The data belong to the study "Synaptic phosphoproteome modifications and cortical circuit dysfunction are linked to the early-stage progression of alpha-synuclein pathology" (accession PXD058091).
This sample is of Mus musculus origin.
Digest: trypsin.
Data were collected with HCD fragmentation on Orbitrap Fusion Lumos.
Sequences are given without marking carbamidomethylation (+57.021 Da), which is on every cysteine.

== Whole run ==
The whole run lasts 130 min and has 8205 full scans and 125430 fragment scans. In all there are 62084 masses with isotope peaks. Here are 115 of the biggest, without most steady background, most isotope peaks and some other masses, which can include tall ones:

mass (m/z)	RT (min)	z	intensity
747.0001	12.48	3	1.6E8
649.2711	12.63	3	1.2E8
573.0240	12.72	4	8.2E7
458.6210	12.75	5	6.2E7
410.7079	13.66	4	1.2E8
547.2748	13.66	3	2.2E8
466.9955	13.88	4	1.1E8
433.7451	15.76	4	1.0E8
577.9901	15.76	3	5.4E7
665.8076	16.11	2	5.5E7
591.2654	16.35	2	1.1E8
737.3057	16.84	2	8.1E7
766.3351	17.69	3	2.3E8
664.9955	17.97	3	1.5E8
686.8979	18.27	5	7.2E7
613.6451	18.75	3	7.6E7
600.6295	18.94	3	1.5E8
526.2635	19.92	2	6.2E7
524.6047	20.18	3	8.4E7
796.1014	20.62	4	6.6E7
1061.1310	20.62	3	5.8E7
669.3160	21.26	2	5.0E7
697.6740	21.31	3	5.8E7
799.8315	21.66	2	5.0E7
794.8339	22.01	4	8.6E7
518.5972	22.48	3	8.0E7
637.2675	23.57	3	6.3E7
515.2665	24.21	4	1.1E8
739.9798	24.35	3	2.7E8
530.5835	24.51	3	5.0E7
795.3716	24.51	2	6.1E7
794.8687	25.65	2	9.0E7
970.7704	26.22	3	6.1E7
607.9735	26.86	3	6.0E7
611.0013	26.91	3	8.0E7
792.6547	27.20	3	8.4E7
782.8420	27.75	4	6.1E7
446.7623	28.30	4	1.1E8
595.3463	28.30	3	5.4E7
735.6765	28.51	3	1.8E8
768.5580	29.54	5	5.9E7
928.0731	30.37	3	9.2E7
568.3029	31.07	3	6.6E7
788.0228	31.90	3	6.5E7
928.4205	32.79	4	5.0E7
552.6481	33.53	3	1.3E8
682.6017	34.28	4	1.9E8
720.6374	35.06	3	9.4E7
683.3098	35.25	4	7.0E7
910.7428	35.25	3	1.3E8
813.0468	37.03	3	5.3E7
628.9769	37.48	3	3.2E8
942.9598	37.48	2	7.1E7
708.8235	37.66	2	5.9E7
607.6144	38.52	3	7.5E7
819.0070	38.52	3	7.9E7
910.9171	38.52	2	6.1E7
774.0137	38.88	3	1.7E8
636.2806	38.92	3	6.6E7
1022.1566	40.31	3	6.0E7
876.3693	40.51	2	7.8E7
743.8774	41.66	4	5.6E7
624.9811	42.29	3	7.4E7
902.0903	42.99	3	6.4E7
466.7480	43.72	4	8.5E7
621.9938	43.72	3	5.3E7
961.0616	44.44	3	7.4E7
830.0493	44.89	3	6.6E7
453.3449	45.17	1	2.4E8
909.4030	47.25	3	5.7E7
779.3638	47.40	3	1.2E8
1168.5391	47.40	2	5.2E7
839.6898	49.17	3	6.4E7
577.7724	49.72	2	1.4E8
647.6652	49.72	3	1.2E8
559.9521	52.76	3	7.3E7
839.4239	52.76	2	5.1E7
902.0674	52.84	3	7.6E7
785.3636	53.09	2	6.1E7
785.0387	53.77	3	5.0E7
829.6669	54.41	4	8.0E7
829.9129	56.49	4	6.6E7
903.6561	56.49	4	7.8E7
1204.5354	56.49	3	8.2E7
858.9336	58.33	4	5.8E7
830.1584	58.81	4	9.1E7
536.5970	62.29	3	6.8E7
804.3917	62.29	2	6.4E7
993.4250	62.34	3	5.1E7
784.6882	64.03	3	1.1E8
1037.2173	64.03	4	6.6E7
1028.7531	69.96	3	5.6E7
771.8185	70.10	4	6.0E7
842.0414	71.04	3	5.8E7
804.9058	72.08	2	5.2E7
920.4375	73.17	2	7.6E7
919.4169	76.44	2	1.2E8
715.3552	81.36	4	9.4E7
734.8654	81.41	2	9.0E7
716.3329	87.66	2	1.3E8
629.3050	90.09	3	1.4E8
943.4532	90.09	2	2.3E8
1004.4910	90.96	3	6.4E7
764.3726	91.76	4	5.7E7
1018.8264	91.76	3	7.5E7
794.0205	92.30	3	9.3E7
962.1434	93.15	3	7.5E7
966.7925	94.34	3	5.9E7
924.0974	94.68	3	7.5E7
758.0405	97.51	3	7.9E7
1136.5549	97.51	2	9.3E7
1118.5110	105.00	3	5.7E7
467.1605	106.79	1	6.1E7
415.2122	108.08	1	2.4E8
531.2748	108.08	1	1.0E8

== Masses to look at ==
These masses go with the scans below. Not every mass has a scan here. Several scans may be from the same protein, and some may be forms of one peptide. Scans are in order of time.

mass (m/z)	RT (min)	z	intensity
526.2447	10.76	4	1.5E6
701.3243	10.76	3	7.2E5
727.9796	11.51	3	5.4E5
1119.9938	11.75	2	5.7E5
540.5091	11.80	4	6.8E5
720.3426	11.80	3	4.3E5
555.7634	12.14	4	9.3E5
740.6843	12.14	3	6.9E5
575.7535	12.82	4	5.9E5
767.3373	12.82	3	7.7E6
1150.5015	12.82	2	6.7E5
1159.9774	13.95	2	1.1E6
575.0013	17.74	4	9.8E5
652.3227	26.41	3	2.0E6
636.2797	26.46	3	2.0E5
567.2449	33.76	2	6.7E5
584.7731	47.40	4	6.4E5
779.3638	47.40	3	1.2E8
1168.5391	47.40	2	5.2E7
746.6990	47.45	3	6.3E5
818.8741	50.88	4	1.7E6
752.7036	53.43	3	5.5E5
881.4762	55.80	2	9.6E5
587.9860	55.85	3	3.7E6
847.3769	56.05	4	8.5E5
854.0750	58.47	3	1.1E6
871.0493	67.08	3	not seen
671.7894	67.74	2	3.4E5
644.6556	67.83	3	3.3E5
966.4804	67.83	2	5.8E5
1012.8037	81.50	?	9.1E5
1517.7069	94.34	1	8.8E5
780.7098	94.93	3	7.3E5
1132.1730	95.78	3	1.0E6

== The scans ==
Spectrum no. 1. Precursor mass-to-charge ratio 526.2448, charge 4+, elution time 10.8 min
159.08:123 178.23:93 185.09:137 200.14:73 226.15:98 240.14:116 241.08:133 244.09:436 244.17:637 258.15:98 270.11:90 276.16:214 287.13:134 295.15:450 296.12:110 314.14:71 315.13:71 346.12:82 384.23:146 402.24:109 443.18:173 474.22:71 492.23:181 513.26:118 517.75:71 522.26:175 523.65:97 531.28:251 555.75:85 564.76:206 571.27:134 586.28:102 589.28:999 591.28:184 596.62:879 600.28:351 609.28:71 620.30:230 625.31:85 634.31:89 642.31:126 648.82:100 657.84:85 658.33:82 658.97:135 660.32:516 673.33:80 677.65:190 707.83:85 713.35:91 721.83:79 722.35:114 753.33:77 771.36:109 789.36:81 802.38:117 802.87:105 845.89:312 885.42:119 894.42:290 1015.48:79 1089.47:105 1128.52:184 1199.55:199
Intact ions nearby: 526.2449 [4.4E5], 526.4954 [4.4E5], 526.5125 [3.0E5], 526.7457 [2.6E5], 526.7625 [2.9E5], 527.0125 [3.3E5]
Annotated peaks: 185.09 = int. PS, 240.14 = int. AAP, 244.09 = b3, 258.15 = y2-18, 276.16 = y2, 287.13 = a4, 295.15 = y5^2+, 296.12 = int. PSE-18, 314.14 = int. PSE, 315.13 = b4, 346.12 = int. SEE, 443.18 = int. PSEE, 474.22 = y4-18, 492.23 = y4, 571.27 = y5-18, 589.28 = y5, 596.62 = y17^3+, 600.28 = b12^2+, 609.28 = y12^2+, 620.30 = y18^3+, 642.31 = y6-18, 660.32 = y6, 673.33 = y13^2+, 677.65 = y20^3+, 713.35 = y7-18, 721.83 = b15^2+, 802.38 = y15^2+, 845.89 = y16^2+, 885.42 = y17-18^2+, 894.42 = y17^2+, 1089.47 = y11, 1199.55 = b12
Assignment: AGDAPSEEKKGEGDAAPSEEK (firm, 99%)
Source protein: Neuromodulin (Gap43, P06837)

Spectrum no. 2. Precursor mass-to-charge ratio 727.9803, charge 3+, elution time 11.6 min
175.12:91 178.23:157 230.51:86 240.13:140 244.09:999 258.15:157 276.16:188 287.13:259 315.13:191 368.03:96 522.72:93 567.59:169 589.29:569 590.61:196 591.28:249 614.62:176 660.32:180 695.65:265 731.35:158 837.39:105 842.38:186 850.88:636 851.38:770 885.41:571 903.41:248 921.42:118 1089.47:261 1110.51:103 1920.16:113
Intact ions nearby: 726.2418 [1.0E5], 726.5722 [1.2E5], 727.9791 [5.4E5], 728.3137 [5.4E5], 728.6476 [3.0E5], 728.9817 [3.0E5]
Against scan 1, this peptide measures about 79.97 Da heavier. Shared peaks include that scan's b3, b4, y2, y5, y6 and y11.
Annotated peaks: 240.13 = int. AAP, 244.09 = b3, 258.15 = y2-18, 276.16 = y2, 287.13 = a4, 315.13 = b4, 589.29 = y5, 591.28 = b12-98^2+, 660.32 = y6, 731.35 = y7, 885.41 = y17-98^2+, 903.41 = y9, 1089.47 = y11
Assignment: AGDAPS[Phospho]EEKKGEGDAAPSEEK (good, 90%)
Source protein: Neuromodulin (Gap43, P06837)

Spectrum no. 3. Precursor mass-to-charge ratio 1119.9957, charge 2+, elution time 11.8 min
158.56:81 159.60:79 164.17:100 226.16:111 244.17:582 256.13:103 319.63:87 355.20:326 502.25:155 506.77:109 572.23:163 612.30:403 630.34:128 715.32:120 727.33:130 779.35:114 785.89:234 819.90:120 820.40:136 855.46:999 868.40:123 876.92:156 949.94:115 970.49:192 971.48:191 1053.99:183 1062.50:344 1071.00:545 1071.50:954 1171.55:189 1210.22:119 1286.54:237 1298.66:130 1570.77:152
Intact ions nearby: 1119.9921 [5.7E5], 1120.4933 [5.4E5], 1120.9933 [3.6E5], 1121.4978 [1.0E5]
Annotated peaks: 226.16 = y2-18, 244.17 = y2, 256.13 = b3-18, 355.20 = y3-18, 502.25 = y4, 572.23 = b6-98, 630.34 = y5, 819.90 = y16-98^2+, 855.46 = y8, 876.92 = y17-98^2+, 970.49 = y9, 1071.00 = parent-98^2+, 1071.50 = parent-98^2+ M+1, 1298.66 = y12
Assignment: ATTDNS[Phospho]PSSKAEDGPAKEEPK (fair, 75%); else ATTDNSPSS[Phospho]KAEDGPAKEEPK (speculative, 10%)
Localization is not certain.
Source protein: Neuromodulin (Gap43, P06837)

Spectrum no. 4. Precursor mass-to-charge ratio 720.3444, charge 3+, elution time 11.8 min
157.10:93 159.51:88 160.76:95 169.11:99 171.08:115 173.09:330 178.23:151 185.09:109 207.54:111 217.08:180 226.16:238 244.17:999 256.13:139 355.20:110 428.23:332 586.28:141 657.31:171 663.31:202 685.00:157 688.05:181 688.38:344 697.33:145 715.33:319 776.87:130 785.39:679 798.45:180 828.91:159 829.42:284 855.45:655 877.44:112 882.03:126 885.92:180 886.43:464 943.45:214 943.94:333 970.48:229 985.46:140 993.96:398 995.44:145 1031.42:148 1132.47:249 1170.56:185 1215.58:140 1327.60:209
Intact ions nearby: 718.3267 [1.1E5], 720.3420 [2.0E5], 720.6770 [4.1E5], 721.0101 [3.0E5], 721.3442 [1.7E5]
Annotated peaks: 157.10 = int. SP-28, 173.09 = b2, 185.09 = int. SP, 217.08 = int. TD, 226.16 = y2-18, 244.17 = y2, 256.13 = b3-18, 355.20 = y3-18, 428.23 = y8^2+, 776.87 = y15-17^2+, 785.39 = y15^2+, 828.91 = y16^2+, 829.42 = y16^2+ M+1, 855.45 = y8, 885.92 = y17^2+, 943.45 = y18^2+, 943.94 = y18^2+ M+1, 970.48 = y9, 985.46 = y19-17^2+, 993.96 = y19^2+, 1170.56 = y11
Assignment: ATTDNSPSSKAEDGPAKEEPK (firm, 99%)
Source protein: Neuromodulin (Gap43, P06837)

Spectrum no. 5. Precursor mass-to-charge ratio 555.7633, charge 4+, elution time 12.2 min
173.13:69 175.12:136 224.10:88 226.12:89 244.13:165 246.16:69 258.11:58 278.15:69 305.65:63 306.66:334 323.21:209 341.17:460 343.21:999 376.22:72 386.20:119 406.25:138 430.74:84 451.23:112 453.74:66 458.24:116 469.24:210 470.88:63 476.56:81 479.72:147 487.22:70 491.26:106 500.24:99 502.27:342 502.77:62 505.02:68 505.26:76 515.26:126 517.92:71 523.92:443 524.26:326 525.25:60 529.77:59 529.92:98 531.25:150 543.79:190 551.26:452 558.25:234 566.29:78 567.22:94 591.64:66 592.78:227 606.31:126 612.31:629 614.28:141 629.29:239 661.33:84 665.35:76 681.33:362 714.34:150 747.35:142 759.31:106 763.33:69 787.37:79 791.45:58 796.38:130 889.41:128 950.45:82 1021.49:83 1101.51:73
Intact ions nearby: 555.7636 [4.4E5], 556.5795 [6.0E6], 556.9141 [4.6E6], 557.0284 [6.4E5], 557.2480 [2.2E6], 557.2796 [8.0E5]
Annotated peaks: 244.13 = y5-18^2+, 376.22 = y4, 487.22 = b5, 505.26 = y5, 531.25 = y16^3+, 551.26 = parent-18^4+, 558.25 = b6, 606.31 = y6, 629.29 = b7, 787.37 = y16-18^2+, 796.38 = y16^2+, 950.45 = y10, 1021.49 = y11
Assignment: KGEGDAAPSEEKAGSAETESAAK (good, 90%)
Source protein: Neuromodulin (Gap43, P06837)

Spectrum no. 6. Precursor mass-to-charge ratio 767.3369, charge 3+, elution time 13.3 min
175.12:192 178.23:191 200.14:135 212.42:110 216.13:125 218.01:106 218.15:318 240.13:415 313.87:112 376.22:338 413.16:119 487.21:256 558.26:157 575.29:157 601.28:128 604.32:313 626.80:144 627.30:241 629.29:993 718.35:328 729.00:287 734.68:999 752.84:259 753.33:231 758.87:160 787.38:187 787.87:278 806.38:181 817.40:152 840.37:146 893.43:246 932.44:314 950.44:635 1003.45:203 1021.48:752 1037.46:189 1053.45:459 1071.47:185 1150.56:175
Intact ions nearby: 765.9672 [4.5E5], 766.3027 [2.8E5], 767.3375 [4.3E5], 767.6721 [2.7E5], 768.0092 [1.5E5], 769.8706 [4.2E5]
Relative to scan 5, this peptide measures about 79.96 Da heavier. Recurring here: that scan's b5, b6, b7, y4, y10 and y11.
Annotated peaks: 200.14 = y2-18, 218.15 = y2, 240.13 = int. AAP, 376.22 = y4, 487.21 = b5, 558.26 = b6, 575.29 = y12^2+, 626.80 = b13-98^2+, 629.29 = b7, 734.68 = parent-98^3+, 787.38 = y16-98^2+, 787.87 = y16-98^2+ M+1, 806.38 = y8, 893.43 = y9, 932.44 = y10-18, 950.44 = y10, 1021.48 = y11, 1037.46 = y22-98^2+, 1053.45 = b11-98
Assignment: KGEGDAAPS[Phospho]EEKAGSAETESAAK (firm, 99%)
Source protein: Neuromodulin (Gap43, P06837)

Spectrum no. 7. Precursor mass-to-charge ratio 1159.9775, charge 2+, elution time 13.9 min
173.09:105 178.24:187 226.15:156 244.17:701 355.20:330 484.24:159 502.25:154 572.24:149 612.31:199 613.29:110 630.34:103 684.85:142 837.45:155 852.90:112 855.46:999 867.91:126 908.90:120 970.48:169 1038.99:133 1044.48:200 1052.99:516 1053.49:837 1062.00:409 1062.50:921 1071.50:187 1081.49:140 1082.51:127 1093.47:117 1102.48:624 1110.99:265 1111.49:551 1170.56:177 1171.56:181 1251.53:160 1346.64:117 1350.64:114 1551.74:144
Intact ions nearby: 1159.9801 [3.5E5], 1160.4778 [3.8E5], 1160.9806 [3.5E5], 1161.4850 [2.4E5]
Annotated peaks: 173.09 = b2, 226.15 = y2-18, 244.17 = y2, 355.20 = y3-18, 484.24 = y4-18, 502.25 = y4, 572.24 = b6-98, 630.34 = y5, 837.45 = y8-18, 855.46 = y8, 970.48 = y9, 1082.51 = y10-17, 1110.99 = parent-98^2+, 1111.49 = parent-98^2+ M+1, 1170.56 = y11, 1171.56 = y11 M+1
Assignment: ATTDNS[Phospho]PS[Phospho]SKAEDGPAKEEPK (speculative, 20%); else ATTDNS[Phospho]PSS[Phospho]KAEDGPAKEEPK (speculative, 20%); else ATT[Phospho]DNSPS[Phospho]SKAEDGPAKEEPK (speculative, 20%); else ATTDNSPS[Phospho]S[Phospho]KAEDGPAKEEPK (speculative, 10%)
Localization is not certain.
Source protein: Neuromodulin (Gap43, P06837), if the peptide is right

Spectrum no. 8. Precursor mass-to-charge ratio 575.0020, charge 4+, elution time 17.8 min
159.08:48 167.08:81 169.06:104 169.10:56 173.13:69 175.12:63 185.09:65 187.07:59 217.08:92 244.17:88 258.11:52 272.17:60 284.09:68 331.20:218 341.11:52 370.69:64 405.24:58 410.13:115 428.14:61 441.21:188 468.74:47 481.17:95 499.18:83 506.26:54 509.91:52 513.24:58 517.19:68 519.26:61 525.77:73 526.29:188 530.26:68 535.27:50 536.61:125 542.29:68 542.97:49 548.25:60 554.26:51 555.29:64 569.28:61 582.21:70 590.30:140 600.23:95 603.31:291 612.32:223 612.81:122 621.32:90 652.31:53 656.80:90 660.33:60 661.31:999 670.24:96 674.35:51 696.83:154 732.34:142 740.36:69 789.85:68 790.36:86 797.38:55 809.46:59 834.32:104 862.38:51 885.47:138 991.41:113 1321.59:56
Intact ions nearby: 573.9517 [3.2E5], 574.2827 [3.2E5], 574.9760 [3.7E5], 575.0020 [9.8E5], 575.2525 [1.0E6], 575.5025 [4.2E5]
Annotated peaks: 159.08 = a2, 167.08 = int. PS-18, 169.06 = b2-18, 169.10 = int. AP, 185.09 = int. PS, 187.07 = b2, 217.08 = int. TD, 258.11 = int. DAA, 284.09 = b3-18, 331.20 = y3, 341.11 = b4-18, 428.14 = b5-18, 441.21 = y12^3+, 499.18 = b6-18, 517.19 = b6, 600.23 = b7-18, 612.32 = y12-98^2+, 652.31 = y12-18^2+, 660.33 = y6, 661.31 = y12^2+, 696.83 = y13^2+, 732.34 = y14^2+, 789.85 = y15^2+, 834.32 = b9, 885.47 = y8, 1321.59 = y12
Assignment: EGDGSATTDAAPATS[Phospho]PKAEEPSK (fair, 80%); else EGDGSATTDAAPAT[Phospho]SPKAEEPSK (speculative, 10%)
Localization is not certain.
Source protein: Neuromodulin (Gap43, P06837)

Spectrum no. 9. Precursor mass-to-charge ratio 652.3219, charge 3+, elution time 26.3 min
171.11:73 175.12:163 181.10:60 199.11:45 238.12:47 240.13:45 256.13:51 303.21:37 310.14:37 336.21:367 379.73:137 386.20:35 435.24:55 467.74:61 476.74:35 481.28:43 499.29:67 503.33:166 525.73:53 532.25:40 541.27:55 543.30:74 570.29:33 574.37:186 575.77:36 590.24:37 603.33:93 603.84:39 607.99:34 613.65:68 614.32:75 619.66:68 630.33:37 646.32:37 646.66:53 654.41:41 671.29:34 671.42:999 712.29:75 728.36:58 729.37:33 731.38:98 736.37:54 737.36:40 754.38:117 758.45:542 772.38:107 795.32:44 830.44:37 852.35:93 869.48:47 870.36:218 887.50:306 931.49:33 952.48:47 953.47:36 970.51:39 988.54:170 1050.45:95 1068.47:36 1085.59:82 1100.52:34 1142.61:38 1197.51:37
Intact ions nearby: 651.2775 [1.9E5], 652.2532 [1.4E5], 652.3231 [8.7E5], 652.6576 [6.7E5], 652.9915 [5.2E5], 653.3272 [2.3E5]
Annotated peaks: 171.11 = int. PT-28, 175.12 = y1, 181.10 = int. PT-18, 199.11 = int. PT, 238.12 = int. TGP-18, 256.13 = int. TGP, 303.21 = y2, 336.21 = y6^2+, 379.73 = y7^2+, 386.20 = b4-98, 435.24 = y8-18^2+, 499.29 = b5-98, 503.33 = y4, 525.73 = b10-18^2+, 543.30 = y10^2+, 574.37 = y5, 590.24 = b11-18^2+, 614.32 = b6-98, 619.66 = parent-98^3+, 646.32 = parent-18^3+, 646.66 = parent-18^3+ M+1, 671.42 = y6, 712.29 = b6, 758.45 = y7, 772.38 = b8-98, 795.32 = b7-18, 830.44 = y16^2+, 852.35 = b8-18, 869.48 = y8-18, 870.36 = b8, 887.50 = y8, 988.54 = y9, 1050.45 = b10-18, 1068.47 = b10, 1085.59 = y10, 1142.61 = y11, 1197.51 = b11
Assignment: KS[Phospho]TSIDTGPTESPASLKR (tentative, 45%); else KSTS[Phospho]IDTGPTESPASLKR (tentative, 40%); else KST[Phospho]SIDTGPTESPASLKR (speculative, 15%)
Localization is not certain.
Source protein: Intersectin-1 (Itsn1, Q9Z0R4)

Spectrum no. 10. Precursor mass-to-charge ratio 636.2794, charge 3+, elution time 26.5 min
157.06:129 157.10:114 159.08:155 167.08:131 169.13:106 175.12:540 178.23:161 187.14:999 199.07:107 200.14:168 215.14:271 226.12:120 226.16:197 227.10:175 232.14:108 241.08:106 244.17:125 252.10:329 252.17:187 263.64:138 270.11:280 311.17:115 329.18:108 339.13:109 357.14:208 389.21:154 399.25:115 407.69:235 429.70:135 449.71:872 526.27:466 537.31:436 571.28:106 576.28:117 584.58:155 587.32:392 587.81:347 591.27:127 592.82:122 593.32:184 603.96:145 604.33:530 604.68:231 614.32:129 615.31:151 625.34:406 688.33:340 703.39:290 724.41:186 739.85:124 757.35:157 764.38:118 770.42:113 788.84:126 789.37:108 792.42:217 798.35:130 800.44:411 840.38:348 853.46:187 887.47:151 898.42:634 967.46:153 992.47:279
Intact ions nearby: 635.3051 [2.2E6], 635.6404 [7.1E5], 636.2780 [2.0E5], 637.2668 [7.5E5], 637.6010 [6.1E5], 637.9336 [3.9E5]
Annotated peaks: 175.12 = y1, 187.14 = a2, 215.14 = b2, 232.14 = y2, 429.70 = y8-98^2+, 591.27 = y5, 688.33 = y6, 757.35 = y7-98, 789.37 = b14-98^2+
Assignment: TLEAKS[Phospho]IQTS[Phospho]PTEEGR (fair, 75%); else TLEAKSIQT[Phospho]S[Phospho]PTEEGR (speculative, 10%)
Localization is not certain.
Source protein: Formin-2 (Fmn2, Q9JL04)

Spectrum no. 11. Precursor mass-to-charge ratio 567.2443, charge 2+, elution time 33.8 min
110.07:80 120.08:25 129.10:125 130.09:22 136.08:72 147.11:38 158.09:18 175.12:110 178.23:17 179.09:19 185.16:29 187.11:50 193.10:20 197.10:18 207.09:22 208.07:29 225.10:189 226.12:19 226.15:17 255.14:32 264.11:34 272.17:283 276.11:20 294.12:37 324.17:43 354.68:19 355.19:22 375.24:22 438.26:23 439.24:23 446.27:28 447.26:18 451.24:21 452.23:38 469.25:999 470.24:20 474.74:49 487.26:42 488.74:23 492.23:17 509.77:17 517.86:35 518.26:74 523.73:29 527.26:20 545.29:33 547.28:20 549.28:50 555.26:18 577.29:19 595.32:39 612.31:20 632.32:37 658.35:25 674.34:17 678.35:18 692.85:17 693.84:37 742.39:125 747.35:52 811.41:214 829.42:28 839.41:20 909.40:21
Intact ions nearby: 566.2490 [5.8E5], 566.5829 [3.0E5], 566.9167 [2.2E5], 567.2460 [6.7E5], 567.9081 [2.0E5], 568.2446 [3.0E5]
Annotated peaks: 110.07 = imm. H, 120.08 = imm. F, 136.08 = imm. Y, 158.09 = y1-17, 175.12 = y1, 197.10 = a2, 207.09 = b2-18, 225.10 = b2, 294.12 = b3-98, 375.24 = y3, 474.74 = y8-98^2+, 518.26 = parent-98^2+, 523.73 = y8^2+, 595.32 = y5, 742.39 = y6, 811.41 = y7-98, 909.40 = y7
Assignment: SHS[Phospho]FGYSIR (firm, 99%)
Source protein: Tpd52l1 protein (Tpd52l1, B2RUC1)

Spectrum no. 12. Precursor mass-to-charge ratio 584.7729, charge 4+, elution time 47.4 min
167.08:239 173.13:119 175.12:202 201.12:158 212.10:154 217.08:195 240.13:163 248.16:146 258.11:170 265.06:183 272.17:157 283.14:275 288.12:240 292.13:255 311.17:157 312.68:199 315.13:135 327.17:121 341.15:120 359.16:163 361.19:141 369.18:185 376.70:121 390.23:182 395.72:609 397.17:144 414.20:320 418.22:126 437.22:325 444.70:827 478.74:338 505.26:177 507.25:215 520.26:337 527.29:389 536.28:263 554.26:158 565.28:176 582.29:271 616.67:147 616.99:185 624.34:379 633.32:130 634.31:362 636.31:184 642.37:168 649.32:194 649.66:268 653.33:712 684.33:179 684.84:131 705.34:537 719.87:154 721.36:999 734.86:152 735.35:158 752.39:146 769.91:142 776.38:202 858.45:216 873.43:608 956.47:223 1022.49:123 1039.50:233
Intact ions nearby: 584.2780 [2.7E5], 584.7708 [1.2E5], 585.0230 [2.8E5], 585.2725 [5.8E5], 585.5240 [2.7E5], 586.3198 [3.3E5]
Annotated peaks: 240.13 = int. PAA, 248.16 = y2, 258.11 = int. DAA, 288.12 = int. TDA, 315.13 = b3, 359.16 = int. TDAA, 369.18 = int. PAAE, 390.23 = y4, 397.17 = b4-17, 414.20 = b4, 437.22 = y9^2+, 478.74 = y10-98^2+, 505.26 = y5, 582.29 = b6, 634.31 = y6, 636.31 = b7-17, 653.33 = b7, 705.34 = y7, 752.39 = b8, 776.38 = y8, 873.43 = y9, 956.47 = y10-98, 1022.49 = b11-17, 1039.50 = b11
Assignment: QADVPAAVTDAAATT[Phospho]PAAEDAATK (good, 95%)
Source protein: Neuromodulin (Gap43, P06837)

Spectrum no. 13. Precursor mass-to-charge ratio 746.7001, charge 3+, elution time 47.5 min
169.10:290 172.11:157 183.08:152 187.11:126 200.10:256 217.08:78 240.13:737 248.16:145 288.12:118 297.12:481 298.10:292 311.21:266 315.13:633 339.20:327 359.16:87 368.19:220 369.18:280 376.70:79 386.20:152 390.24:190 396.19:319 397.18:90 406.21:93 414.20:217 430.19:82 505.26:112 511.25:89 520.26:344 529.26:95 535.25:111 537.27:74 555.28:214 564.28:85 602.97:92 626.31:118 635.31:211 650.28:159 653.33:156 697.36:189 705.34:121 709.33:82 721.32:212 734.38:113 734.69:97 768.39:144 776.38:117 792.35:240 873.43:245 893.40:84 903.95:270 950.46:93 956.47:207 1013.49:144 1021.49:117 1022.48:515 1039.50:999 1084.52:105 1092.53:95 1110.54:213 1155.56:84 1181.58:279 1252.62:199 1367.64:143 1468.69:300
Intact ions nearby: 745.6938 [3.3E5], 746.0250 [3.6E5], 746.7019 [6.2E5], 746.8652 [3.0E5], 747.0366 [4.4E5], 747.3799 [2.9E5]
Relative to scan 12, the neutral mass is about 97.98 Da lighter. The peaks in common include scan 12's b7, b11, y2, y4, y5, y7, y8 and y9.
Annotated peaks: 169.10 = int. PA, 172.11 = a2, 183.08 = b2-17, 187.11 = y4-17^2+, 200.10 = b2, 217.08 = int. TD, 240.13 = int. PAA, 248.16 = y2, 288.12 = int. TDA, 297.12 = b3-18, 298.10 = b3-17, 315.13 = b3, 339.20 = int. VPAA, 359.16 = int. TDAA, 369.18 = int. PAAE, 386.20 = a4, 390.24 = y4, 396.19 = b4-18, 414.20 = b4, 505.26 = y5, 511.25 = b5, 520.26 = y11-18^2+, 529.26 = y11^2+, 555.28 = int. PAAVTD, 564.28 = b6-18, 635.31 = b7-18, 653.33 = b7, 705.34 = y7, 734.38 = b8-18, 776.38 = y8, 873.43 = y9, 903.95 = y20-18^2+, 950.46 = b10-18, 956.47 = y10, 1021.49 = b11-18, 1022.48 = b11-17, 1039.50 = b11, 1092.53 = b12-18, 1110.54 = b12, 1181.58 = b13, 1252.62 = y14-18, 1367.64 = y15-18, 1468.69 = y16-18
Assignment: QADVPAAVTDAAATT[Dehydrated]PAAEDAATK (fair, 80%); else QADVPAAVTDAAAT[Dehydrated]TPAAEDAATK (speculative, 5%)
Localization is not certain.
Source protein: Neuromodulin (Gap43, P06837)

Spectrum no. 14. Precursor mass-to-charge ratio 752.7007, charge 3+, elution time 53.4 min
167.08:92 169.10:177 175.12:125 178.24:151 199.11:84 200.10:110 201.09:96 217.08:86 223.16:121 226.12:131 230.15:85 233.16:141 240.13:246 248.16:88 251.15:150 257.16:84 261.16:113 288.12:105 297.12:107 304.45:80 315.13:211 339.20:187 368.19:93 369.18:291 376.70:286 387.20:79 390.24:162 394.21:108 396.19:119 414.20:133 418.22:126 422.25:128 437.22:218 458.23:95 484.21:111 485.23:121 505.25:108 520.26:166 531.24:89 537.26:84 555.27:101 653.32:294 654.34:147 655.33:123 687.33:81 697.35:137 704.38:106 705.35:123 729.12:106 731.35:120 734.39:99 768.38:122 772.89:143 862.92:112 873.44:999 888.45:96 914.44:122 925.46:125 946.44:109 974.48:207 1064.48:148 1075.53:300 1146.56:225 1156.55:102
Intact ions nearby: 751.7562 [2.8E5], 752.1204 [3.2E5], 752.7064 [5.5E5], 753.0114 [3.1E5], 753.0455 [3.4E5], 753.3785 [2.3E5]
Relative to scan 12, the neutral mass is about 79.98 Da lighter. Shared peaks include scan 12's b4, b7, y2, y4, y5, y7, y9 and y9^2+.
Annotated peaks: 200.10 = b2, 230.15 = y2-18, 240.13 = int. PAA, 248.16 = y2, 288.12 = int. TDA, 297.12 = b3-18, 315.13 = b3, 339.20 = int. VPAA, 369.18 = int. PAAE, 390.24 = y4, 396.19 = b4-18, 414.20 = b4, 437.22 = y9^2+, 484.21 = int. PAAED, 505.25 = y5, 653.32 = b7, 687.33 = y7-18, 705.35 = y7, 734.39 = b8-18, 873.44 = y9, 974.48 = y10, 1075.53 = y11, 1146.56 = y12
Assignment: QADVPAAVTDAAATTPAAEDAATK (good, 90%)
Source protein: Neuromodulin (Gap43, P06837)

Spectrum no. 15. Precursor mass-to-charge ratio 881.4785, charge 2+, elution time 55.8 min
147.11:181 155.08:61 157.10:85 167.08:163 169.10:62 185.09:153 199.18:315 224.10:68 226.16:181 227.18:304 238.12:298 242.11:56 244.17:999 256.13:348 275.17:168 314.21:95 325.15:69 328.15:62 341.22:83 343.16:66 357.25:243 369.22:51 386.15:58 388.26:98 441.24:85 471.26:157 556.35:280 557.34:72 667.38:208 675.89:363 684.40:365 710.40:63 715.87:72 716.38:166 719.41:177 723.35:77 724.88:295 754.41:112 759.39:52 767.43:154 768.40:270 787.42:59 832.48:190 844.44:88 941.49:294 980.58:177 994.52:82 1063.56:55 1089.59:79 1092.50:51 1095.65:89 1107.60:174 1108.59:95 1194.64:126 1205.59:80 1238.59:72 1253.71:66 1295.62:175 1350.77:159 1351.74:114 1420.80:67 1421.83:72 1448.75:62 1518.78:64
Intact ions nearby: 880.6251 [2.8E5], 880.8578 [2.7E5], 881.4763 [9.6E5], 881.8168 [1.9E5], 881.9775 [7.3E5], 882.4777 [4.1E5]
Annotated peaks: 147.11 = y1, 155.08 = int. PG, 157.10 = int. SP-28, 167.08 = int. SP-18, 185.09 = int. SP, 199.18 = a2, 224.10 = int. SPG-18, 226.16 = y2-18, 227.18 = b2, 238.12 = int. PGT-18, 242.11 = int. SPG, 244.17 = y2, 256.13 = int. PGT, 314.21 = b3, 328.15 = int. PTE, 343.16 = int. SPGT, 357.25 = y3, 441.24 = int. PTEL, 471.26 = int. PGTSK, 675.89 = y13-98^2+, 684.40 = y6, 715.87 = y13-18^2+, 719.41 = y14-98^2+, 724.88 = y13^2+, 759.39 = y14-18^2+, 767.43 = b8-17, 768.40 = y14^2+, 832.48 = parent-98^2+, 980.58 = b10-98, 1095.65 = y10-98, 1253.71 = y12-98, 1350.77 = y13-98, 1420.80 = b14-98, 1448.75 = y13, 1518.78 = b14
Assignment: LLSPGTSKIT[Phospho]PTELPK (good, 95%)
Source protein: Intersectin-1 (Itsn1, Q9Z0R4)

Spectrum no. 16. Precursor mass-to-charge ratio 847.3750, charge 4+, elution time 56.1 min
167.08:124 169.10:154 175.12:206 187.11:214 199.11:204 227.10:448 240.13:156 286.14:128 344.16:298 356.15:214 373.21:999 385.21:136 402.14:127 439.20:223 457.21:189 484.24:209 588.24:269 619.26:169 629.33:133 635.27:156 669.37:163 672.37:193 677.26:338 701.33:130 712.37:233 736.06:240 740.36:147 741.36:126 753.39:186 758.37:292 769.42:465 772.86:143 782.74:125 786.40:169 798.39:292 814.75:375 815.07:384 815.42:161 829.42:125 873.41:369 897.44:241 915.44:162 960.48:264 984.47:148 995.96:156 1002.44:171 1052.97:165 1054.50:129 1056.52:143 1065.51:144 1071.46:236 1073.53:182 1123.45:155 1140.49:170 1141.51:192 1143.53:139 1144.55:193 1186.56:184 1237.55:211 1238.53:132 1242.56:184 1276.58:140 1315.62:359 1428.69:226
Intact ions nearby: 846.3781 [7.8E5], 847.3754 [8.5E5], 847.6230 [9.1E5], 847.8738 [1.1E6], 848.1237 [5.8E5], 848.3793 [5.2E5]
Annotated peaks: 187.11 = y3^2+, 356.15 = int. PEE, 373.21 = y3, 402.14 = b5-98, 484.24 = y4-17, 588.24 = b7-98, 629.33 = y5, 701.33 = b8-98, 740.36 = y6-18, 758.37 = y6, 873.41 = y7, 1002.44 = y8, 1071.46 = y9-18, 1140.49 = b22-18^2+, 1242.56 = y22-17^2+
Assignment: S[Phospho]GSGMSVISSSSVDQRLPEEPSSEDEQQPEK (speculative, 30%); else SGSGMSVISSSSVDQRLPEEPSS[Phospho]EDEQQPEK (speculative, 20%); else SGS[Phospho]GMSVISSSSVDQRLPEEPSSEDEQQPEK (speculative, 15%); else SGSGMS[Phospho]VISSSSVDQRLPEEPSSEDEQQPEK (speculative, 10%)
Localization is not certain.
Source protein: Intersectin-1 (Itsn1, Q9Z0R4), if the peptide is right

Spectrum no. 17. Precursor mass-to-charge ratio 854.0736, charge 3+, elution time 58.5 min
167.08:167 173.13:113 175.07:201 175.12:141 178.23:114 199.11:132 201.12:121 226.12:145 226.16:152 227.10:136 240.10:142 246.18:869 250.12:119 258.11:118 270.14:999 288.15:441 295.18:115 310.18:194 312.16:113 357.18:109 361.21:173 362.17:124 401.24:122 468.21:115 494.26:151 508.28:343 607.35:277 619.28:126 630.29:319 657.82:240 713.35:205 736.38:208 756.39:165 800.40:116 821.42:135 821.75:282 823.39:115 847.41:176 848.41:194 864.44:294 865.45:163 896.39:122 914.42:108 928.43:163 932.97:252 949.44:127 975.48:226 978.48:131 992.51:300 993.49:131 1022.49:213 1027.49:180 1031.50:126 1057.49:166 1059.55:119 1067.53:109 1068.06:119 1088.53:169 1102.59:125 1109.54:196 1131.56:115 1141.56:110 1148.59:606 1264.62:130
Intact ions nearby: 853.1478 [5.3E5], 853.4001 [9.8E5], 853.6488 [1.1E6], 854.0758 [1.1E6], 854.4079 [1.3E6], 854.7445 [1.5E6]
Annotated peaks: 173.13 = int. SI-28, 175.07 = b2, 201.12 = int. SI, 226.16 = int. PK, 240.10 = int. QE-18, 246.18 = y2, 258.11 = int. QE, 270.14 = b3-18, 288.15 = b3, 357.18 = int. QEV, 361.21 = y3, 362.17 = int. VFD, 401.24 = b4, 508.28 = y4, 607.35 = y5, 657.82 = b12-98^2+, 736.38 = y6, 821.42 = parent-98^3+, 821.75 = parent-98^3+ M+1, 847.41 = y7-17, 864.44 = y7, 928.43 = b17-98^2+, 975.48 = y8-17, 992.51 = y8, 1031.50 = y18-98^2+, 1131.56 = y10-17, 1148.59 = y10
Assignment: SSILES[Phospho]PKKCSN[Deamidated]GVQQEVFDVK (good, 90%)
Source protein: Formin-2 (Fmn2, Q9JL04)

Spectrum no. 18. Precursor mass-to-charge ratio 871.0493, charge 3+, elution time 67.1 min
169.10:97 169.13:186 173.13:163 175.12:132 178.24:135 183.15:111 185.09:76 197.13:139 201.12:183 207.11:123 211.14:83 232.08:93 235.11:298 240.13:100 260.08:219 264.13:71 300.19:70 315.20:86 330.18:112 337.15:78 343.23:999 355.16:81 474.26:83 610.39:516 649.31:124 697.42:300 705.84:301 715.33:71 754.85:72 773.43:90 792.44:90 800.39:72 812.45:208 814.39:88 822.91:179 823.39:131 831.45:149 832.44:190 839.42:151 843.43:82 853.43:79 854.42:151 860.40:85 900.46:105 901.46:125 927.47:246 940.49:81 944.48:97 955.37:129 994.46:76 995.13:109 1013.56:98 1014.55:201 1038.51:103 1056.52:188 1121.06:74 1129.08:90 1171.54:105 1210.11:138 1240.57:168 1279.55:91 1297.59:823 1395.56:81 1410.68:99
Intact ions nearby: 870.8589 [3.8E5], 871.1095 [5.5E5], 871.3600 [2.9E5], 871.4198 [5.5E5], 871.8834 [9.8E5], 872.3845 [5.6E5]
Annotated peaks: no ion series assigned
Assignment: unknown

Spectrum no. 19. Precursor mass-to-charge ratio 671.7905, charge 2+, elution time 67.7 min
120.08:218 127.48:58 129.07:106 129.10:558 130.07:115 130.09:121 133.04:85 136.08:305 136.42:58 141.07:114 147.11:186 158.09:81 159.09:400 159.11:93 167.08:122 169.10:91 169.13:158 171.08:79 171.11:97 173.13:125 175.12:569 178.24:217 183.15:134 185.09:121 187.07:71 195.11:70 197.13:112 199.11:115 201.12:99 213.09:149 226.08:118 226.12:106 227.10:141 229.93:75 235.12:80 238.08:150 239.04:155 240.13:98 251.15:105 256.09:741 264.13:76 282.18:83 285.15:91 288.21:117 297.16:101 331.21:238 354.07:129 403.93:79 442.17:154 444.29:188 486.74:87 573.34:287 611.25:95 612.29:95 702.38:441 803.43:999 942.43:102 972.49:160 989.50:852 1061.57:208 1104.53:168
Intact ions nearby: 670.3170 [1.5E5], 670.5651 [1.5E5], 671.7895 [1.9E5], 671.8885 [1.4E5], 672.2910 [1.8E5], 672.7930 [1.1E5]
Annotated peaks: 141.07 = b2-98, 158.09 = y1-17, 159.09 = imm. W, 171.11 = int. LG, 175.12 = y1, 187.07 = int. AD, 239.04 = b2, 256.09 = b3-98, 331.21 = y3, 354.07 = b3, 442.17 = b4-98, 444.29 = y4, 573.34 = y5, 702.38 = y6, 803.43 = y7, 989.50 = y8, 1104.53 = y9
Assignment: S[Phospho]ADWTEELGVR (firm, 99%)
Source protein: Formin-2 (Fmn2, Q9JL04)

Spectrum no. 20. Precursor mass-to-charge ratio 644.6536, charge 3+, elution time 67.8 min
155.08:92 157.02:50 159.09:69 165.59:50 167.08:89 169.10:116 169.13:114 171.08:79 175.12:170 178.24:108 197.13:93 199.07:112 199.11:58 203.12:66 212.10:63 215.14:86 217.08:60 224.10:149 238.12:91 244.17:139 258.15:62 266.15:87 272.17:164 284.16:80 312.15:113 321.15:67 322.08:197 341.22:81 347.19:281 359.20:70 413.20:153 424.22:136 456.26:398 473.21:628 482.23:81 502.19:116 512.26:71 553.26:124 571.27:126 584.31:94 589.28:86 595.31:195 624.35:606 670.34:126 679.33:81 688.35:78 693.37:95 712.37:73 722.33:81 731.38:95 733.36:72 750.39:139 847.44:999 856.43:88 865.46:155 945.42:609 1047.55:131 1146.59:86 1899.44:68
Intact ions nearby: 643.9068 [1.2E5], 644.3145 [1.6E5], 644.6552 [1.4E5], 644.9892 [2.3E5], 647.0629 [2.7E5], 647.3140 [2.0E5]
Annotated peaks: 155.08 = int. PG, 169.10 = int. PA, 175.12 = y1, 197.13 = int. IT-18, 199.07 = b2-18, 215.14 = int. IT, 217.08 = b2, 258.15 = int. SAV, 266.15 = int. PAP, 272.17 = y2, 312.15 = b3-18, 322.08 = int. PGS[Phospho], 347.19 = y7-98^2+, 413.20 = b4-18, 424.22 = y9-98^2+, 456.26 = y4, 473.21 = y9^2+, 571.27 = b6-18, 589.28 = b6, 624.35 = y6, 670.34 = b7-18, 688.35 = b7, 693.37 = y7-98, 750.39 = y8-98, 847.44 = y9-98, 945.42 = y9, 1047.55 = y11-98
Assignment: ESITSAVVSLPGS[Phospho]PAPSPR (firm, 99%)
Source protein: Formin-2 (Fmn2, Q9JL04)

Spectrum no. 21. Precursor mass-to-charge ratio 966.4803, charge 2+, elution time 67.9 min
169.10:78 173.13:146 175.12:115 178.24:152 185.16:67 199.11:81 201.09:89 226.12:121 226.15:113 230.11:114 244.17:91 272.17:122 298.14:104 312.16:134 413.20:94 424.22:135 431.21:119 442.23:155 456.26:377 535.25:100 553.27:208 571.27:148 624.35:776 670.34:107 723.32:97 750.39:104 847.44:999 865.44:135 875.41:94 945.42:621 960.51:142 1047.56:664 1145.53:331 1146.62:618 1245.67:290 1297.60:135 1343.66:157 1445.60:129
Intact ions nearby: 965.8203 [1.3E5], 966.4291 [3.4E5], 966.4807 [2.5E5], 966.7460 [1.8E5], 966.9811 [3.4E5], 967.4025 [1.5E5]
The same neutral mass as scan 20, at another charge and at about the same time. The peaks in common include that scan's y1, y2, y4, y6 and y9.
Annotated peaks: 169.10 = int. PA, 175.12 = y1, 272.17 = y2, 312.16 = b3-18, 413.20 = b4-18, 424.22 = y9-98^2+, 431.21 = b4, 456.26 = y4, 571.27 = b6-18, 624.35 = y6, 670.34 = b7-18, 750.39 = y8-98, 847.44 = y9-98, 945.42 = y9, 1047.56 = y11-98, 1145.53 = y11, 1146.62 = y12-98, 1343.66 = y13
Assignment: ESITSAVVSLPGS[Phospho]PAPSPR (firm, 99%)
Source protein: Formin-2 (Fmn2, Q9JL04)

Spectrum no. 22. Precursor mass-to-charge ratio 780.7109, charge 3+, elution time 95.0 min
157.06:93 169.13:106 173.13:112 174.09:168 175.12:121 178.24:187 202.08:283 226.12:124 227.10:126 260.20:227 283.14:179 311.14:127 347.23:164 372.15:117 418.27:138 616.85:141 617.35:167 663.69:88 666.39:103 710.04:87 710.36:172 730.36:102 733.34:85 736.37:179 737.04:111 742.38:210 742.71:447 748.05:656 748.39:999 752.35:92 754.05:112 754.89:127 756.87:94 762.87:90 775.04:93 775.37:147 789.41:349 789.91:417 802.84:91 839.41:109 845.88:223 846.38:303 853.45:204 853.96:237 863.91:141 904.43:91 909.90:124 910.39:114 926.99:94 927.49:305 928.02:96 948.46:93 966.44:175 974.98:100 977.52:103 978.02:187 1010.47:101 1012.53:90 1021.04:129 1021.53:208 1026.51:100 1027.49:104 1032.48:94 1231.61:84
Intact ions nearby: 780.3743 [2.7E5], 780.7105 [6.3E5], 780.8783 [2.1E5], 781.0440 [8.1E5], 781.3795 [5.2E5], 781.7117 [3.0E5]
Annotated peaks: 174.09 = a2, 202.08 = b2, 260.20 = y2, 347.23 = y3, 372.15 = b4-18, 418.27 = y4, 616.85 = y11^2+, 617.35 = y11^2+ M+1, 748.05 = parent-98^3+, 748.39 = parent-98^3+ M+1, 754.89 = y13^2+, 775.04 = parent-17^3+, 775.37 = parent-17^3+ M+1, 789.41 = y14-98^2+, 789.91 = y14-98^2+ M+1, 802.84 = b13-17^2+, 853.45 = y15-98^2+, 926.99 = y16-98^2+, 948.46 = b17-98^2+, 977.52 = y17-98^2+, 978.02 = y17-98^2+ M+1, 1010.47 = b9-98, 1021.04 = y18-98^2+, 1026.51 = y17^2+
Assignment: NSSTFKS[Phospho]FEERVETTVASLK (fair, 75%); else NSSTFKSFEERVET[Phospho]TVASLK (speculative, 15%); else NSSTFKSFEERVETT[Phospho]VASLK (speculative, 10%)
Localization is not certain.
Source protein: Tpd52l1 protein (Tpd52l1, B2RUC1)

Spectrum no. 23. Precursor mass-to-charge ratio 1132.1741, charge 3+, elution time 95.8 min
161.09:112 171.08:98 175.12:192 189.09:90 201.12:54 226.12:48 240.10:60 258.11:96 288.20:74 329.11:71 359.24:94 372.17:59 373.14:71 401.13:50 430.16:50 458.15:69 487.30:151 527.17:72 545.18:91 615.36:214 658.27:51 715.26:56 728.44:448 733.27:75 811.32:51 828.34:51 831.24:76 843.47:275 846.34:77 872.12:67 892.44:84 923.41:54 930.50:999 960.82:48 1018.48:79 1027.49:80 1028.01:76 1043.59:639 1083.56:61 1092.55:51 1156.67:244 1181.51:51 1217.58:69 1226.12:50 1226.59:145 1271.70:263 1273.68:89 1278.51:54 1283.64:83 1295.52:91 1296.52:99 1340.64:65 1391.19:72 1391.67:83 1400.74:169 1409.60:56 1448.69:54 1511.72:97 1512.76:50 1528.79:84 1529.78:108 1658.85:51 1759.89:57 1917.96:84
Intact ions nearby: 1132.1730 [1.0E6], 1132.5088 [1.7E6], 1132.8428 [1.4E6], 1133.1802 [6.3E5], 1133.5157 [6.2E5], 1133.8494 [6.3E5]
Annotated peaks: 161.09 = a2, 171.08 = b2-18, 175.12 = y1, 189.09 = b2, 201.12 = int. LS, 258.11 = b3-18, 288.20 = y2, 359.24 = y3, 372.17 = int. SFH, 373.14 = int. QED, 487.30 = y4, 615.36 = y5, 728.44 = y6, 733.27 = b8-98, 831.24 = b8, 843.47 = y7, 846.34 = b9-98, 930.50 = y8, 1043.59 = y9, 1156.67 = y10, 1217.58 = y21-17^2+, 1271.70 = y11, 1400.74 = y12, 1528.79 = y13
Assignment: TSSGS[Phospho]DTDIYSFHSATEQEDLLSDIQQAIR (speculative, 30%); else TSS[Phospho]GSDTDIYSFHSATEQEDLLSDIQQAIR (speculative, 20%); else TSSGSDT[Phospho]DIYSFHSATEQEDLLSDIQQAIR (speculative, 20%); else TS[Phospho]SGSDTDIYSFHSATEQEDLLSDIQQAIR (speculative, 5%)
Localization is not certain.
Source protein: Formin-2 (Fmn2, Q9JL04), if the peptide is right

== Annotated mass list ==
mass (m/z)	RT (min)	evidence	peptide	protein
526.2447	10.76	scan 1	AGDAPSEEKKGEGDAAPSEEK	Gap43
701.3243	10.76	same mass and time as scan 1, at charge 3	AGDAPSEEKKGEGDAAPSEEK	Gap43
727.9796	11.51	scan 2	AGDAPS[Phospho]EEKKGEGDAAPSEEK	Gap43
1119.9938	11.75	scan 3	ATTDNS[Phospho]PSSKAEDGPAKEEPK (site uncertain)	Gap43
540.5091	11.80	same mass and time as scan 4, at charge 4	ATTDNSPSSKAEDGPAKEEPK	Gap43
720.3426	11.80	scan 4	ATTDNSPSSKAEDGPAKEEPK	Gap43
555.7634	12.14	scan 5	KGEGDAAPSEEKAGSAETESAAK	Gap43
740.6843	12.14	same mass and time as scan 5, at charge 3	KGEGDAAPSEEKAGSAETESAAK	Gap43
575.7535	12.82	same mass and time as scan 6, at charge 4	KGEGDAAPS[Phospho]EEKAGSAETESAAK	Gap43
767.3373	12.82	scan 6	KGEGDAAPS[Phospho]EEKAGSAETESAAK	Gap43
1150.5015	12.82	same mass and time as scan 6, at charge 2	KGEGDAAPS[Phospho]EEKAGSAETESAAK	Gap43
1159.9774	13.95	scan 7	ATTDNS[Phospho]PS[Phospho]SKAEDGPAKEEPK (only a guess)	Gap43, if the peptide is right
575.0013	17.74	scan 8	EGDGSATTDAAPATS[Phospho]PKAEEPSK (site uncertain)	Gap43
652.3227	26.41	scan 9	KS[Phospho]TSIDTGPTESPASLKR (site uncertain)	Itsn1
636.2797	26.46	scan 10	TLEAKS[Phospho]IQTS[Phospho]PTEEGR (site uncertain)	Fmn2
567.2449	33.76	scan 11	SHS[Phospho]FGYSIR	Tpd52l1
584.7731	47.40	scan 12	QADVPAAVTDAAATT[Phospho]PAAEDAATK	Gap43
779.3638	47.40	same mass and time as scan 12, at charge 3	QADVPAAVTDAAATT[Phospho]PAAEDAATK	Gap43
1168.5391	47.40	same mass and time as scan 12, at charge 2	QADVPAAVTDAAATT[Phospho]PAAEDAATK	Gap43
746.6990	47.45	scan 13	QADVPAAVTDAAATT[Dehydrated]PAAEDAATK (site uncertain)	Gap43
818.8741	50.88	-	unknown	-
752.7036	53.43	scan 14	QADVPAAVTDAAATTPAAEDAATK	Gap43
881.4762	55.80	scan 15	LLSPGTSKIT[Phospho]PTELPK	Itsn1
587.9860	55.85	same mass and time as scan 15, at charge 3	LLSPGTSKIT[Phospho]PTELPK	Itsn1
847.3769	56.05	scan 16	S[Phospho]GSGMSVISSSSVDQRLPEEPSSEDEQQPEK (only a guess)	Itsn1, if the peptide is right
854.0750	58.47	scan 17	SSILES[Phospho]PKKCSN[Deamidated]GVQQEVFDVK	Fmn2
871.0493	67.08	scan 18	unknown	-
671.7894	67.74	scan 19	S[Phospho]ADWTEELGVR	Fmn2
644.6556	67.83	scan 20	ESITSAVVSLPGS[Phospho]PAPSPR	Fmn2
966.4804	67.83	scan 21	ESITSAVVSLPGS[Phospho]PAPSPR	Fmn2
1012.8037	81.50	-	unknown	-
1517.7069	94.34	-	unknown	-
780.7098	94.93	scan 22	NSSTFKS[Phospho]FEERVETTVASLK (site uncertain)	Tpd52l1
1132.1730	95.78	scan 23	TSSGS[Phospho]DTDIYSFHSATEQEDLLSDIQQAIR (only a guess)	Fmn2, if the peptide is right

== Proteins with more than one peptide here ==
- Scans 1, 2, 3, 4, 5, 6, 8, 12, 13 and 14: 5 peptides of Neuromodulin (Gap43, P06837). These scans cover residues 82-181 of its 227 residues. Scan 7 may belong here too.
- Scans 9 and 15: 2 peptides of Intersectin-1 (Itsn1, Q9Z0R4). These scans cover residues 968-985 and 1128-1143 of its 1714 residues. Scan 16 may belong here too.
- Scans 10, 17, 19, 20 and 21: 4 peptides of Formin-2 (Fmn2, Q9JL04). These scans cover residues 365-383, 459-469, 624-645 and 715-730 of its 1578 residues. Scan 23 may belong here too.
- Scans 11 and 22: 2 peptides of Tpd52l1 protein (Tpd52l1, B2RUC1). These scans cover residues 130-138 and 148-167 of its 209 residues.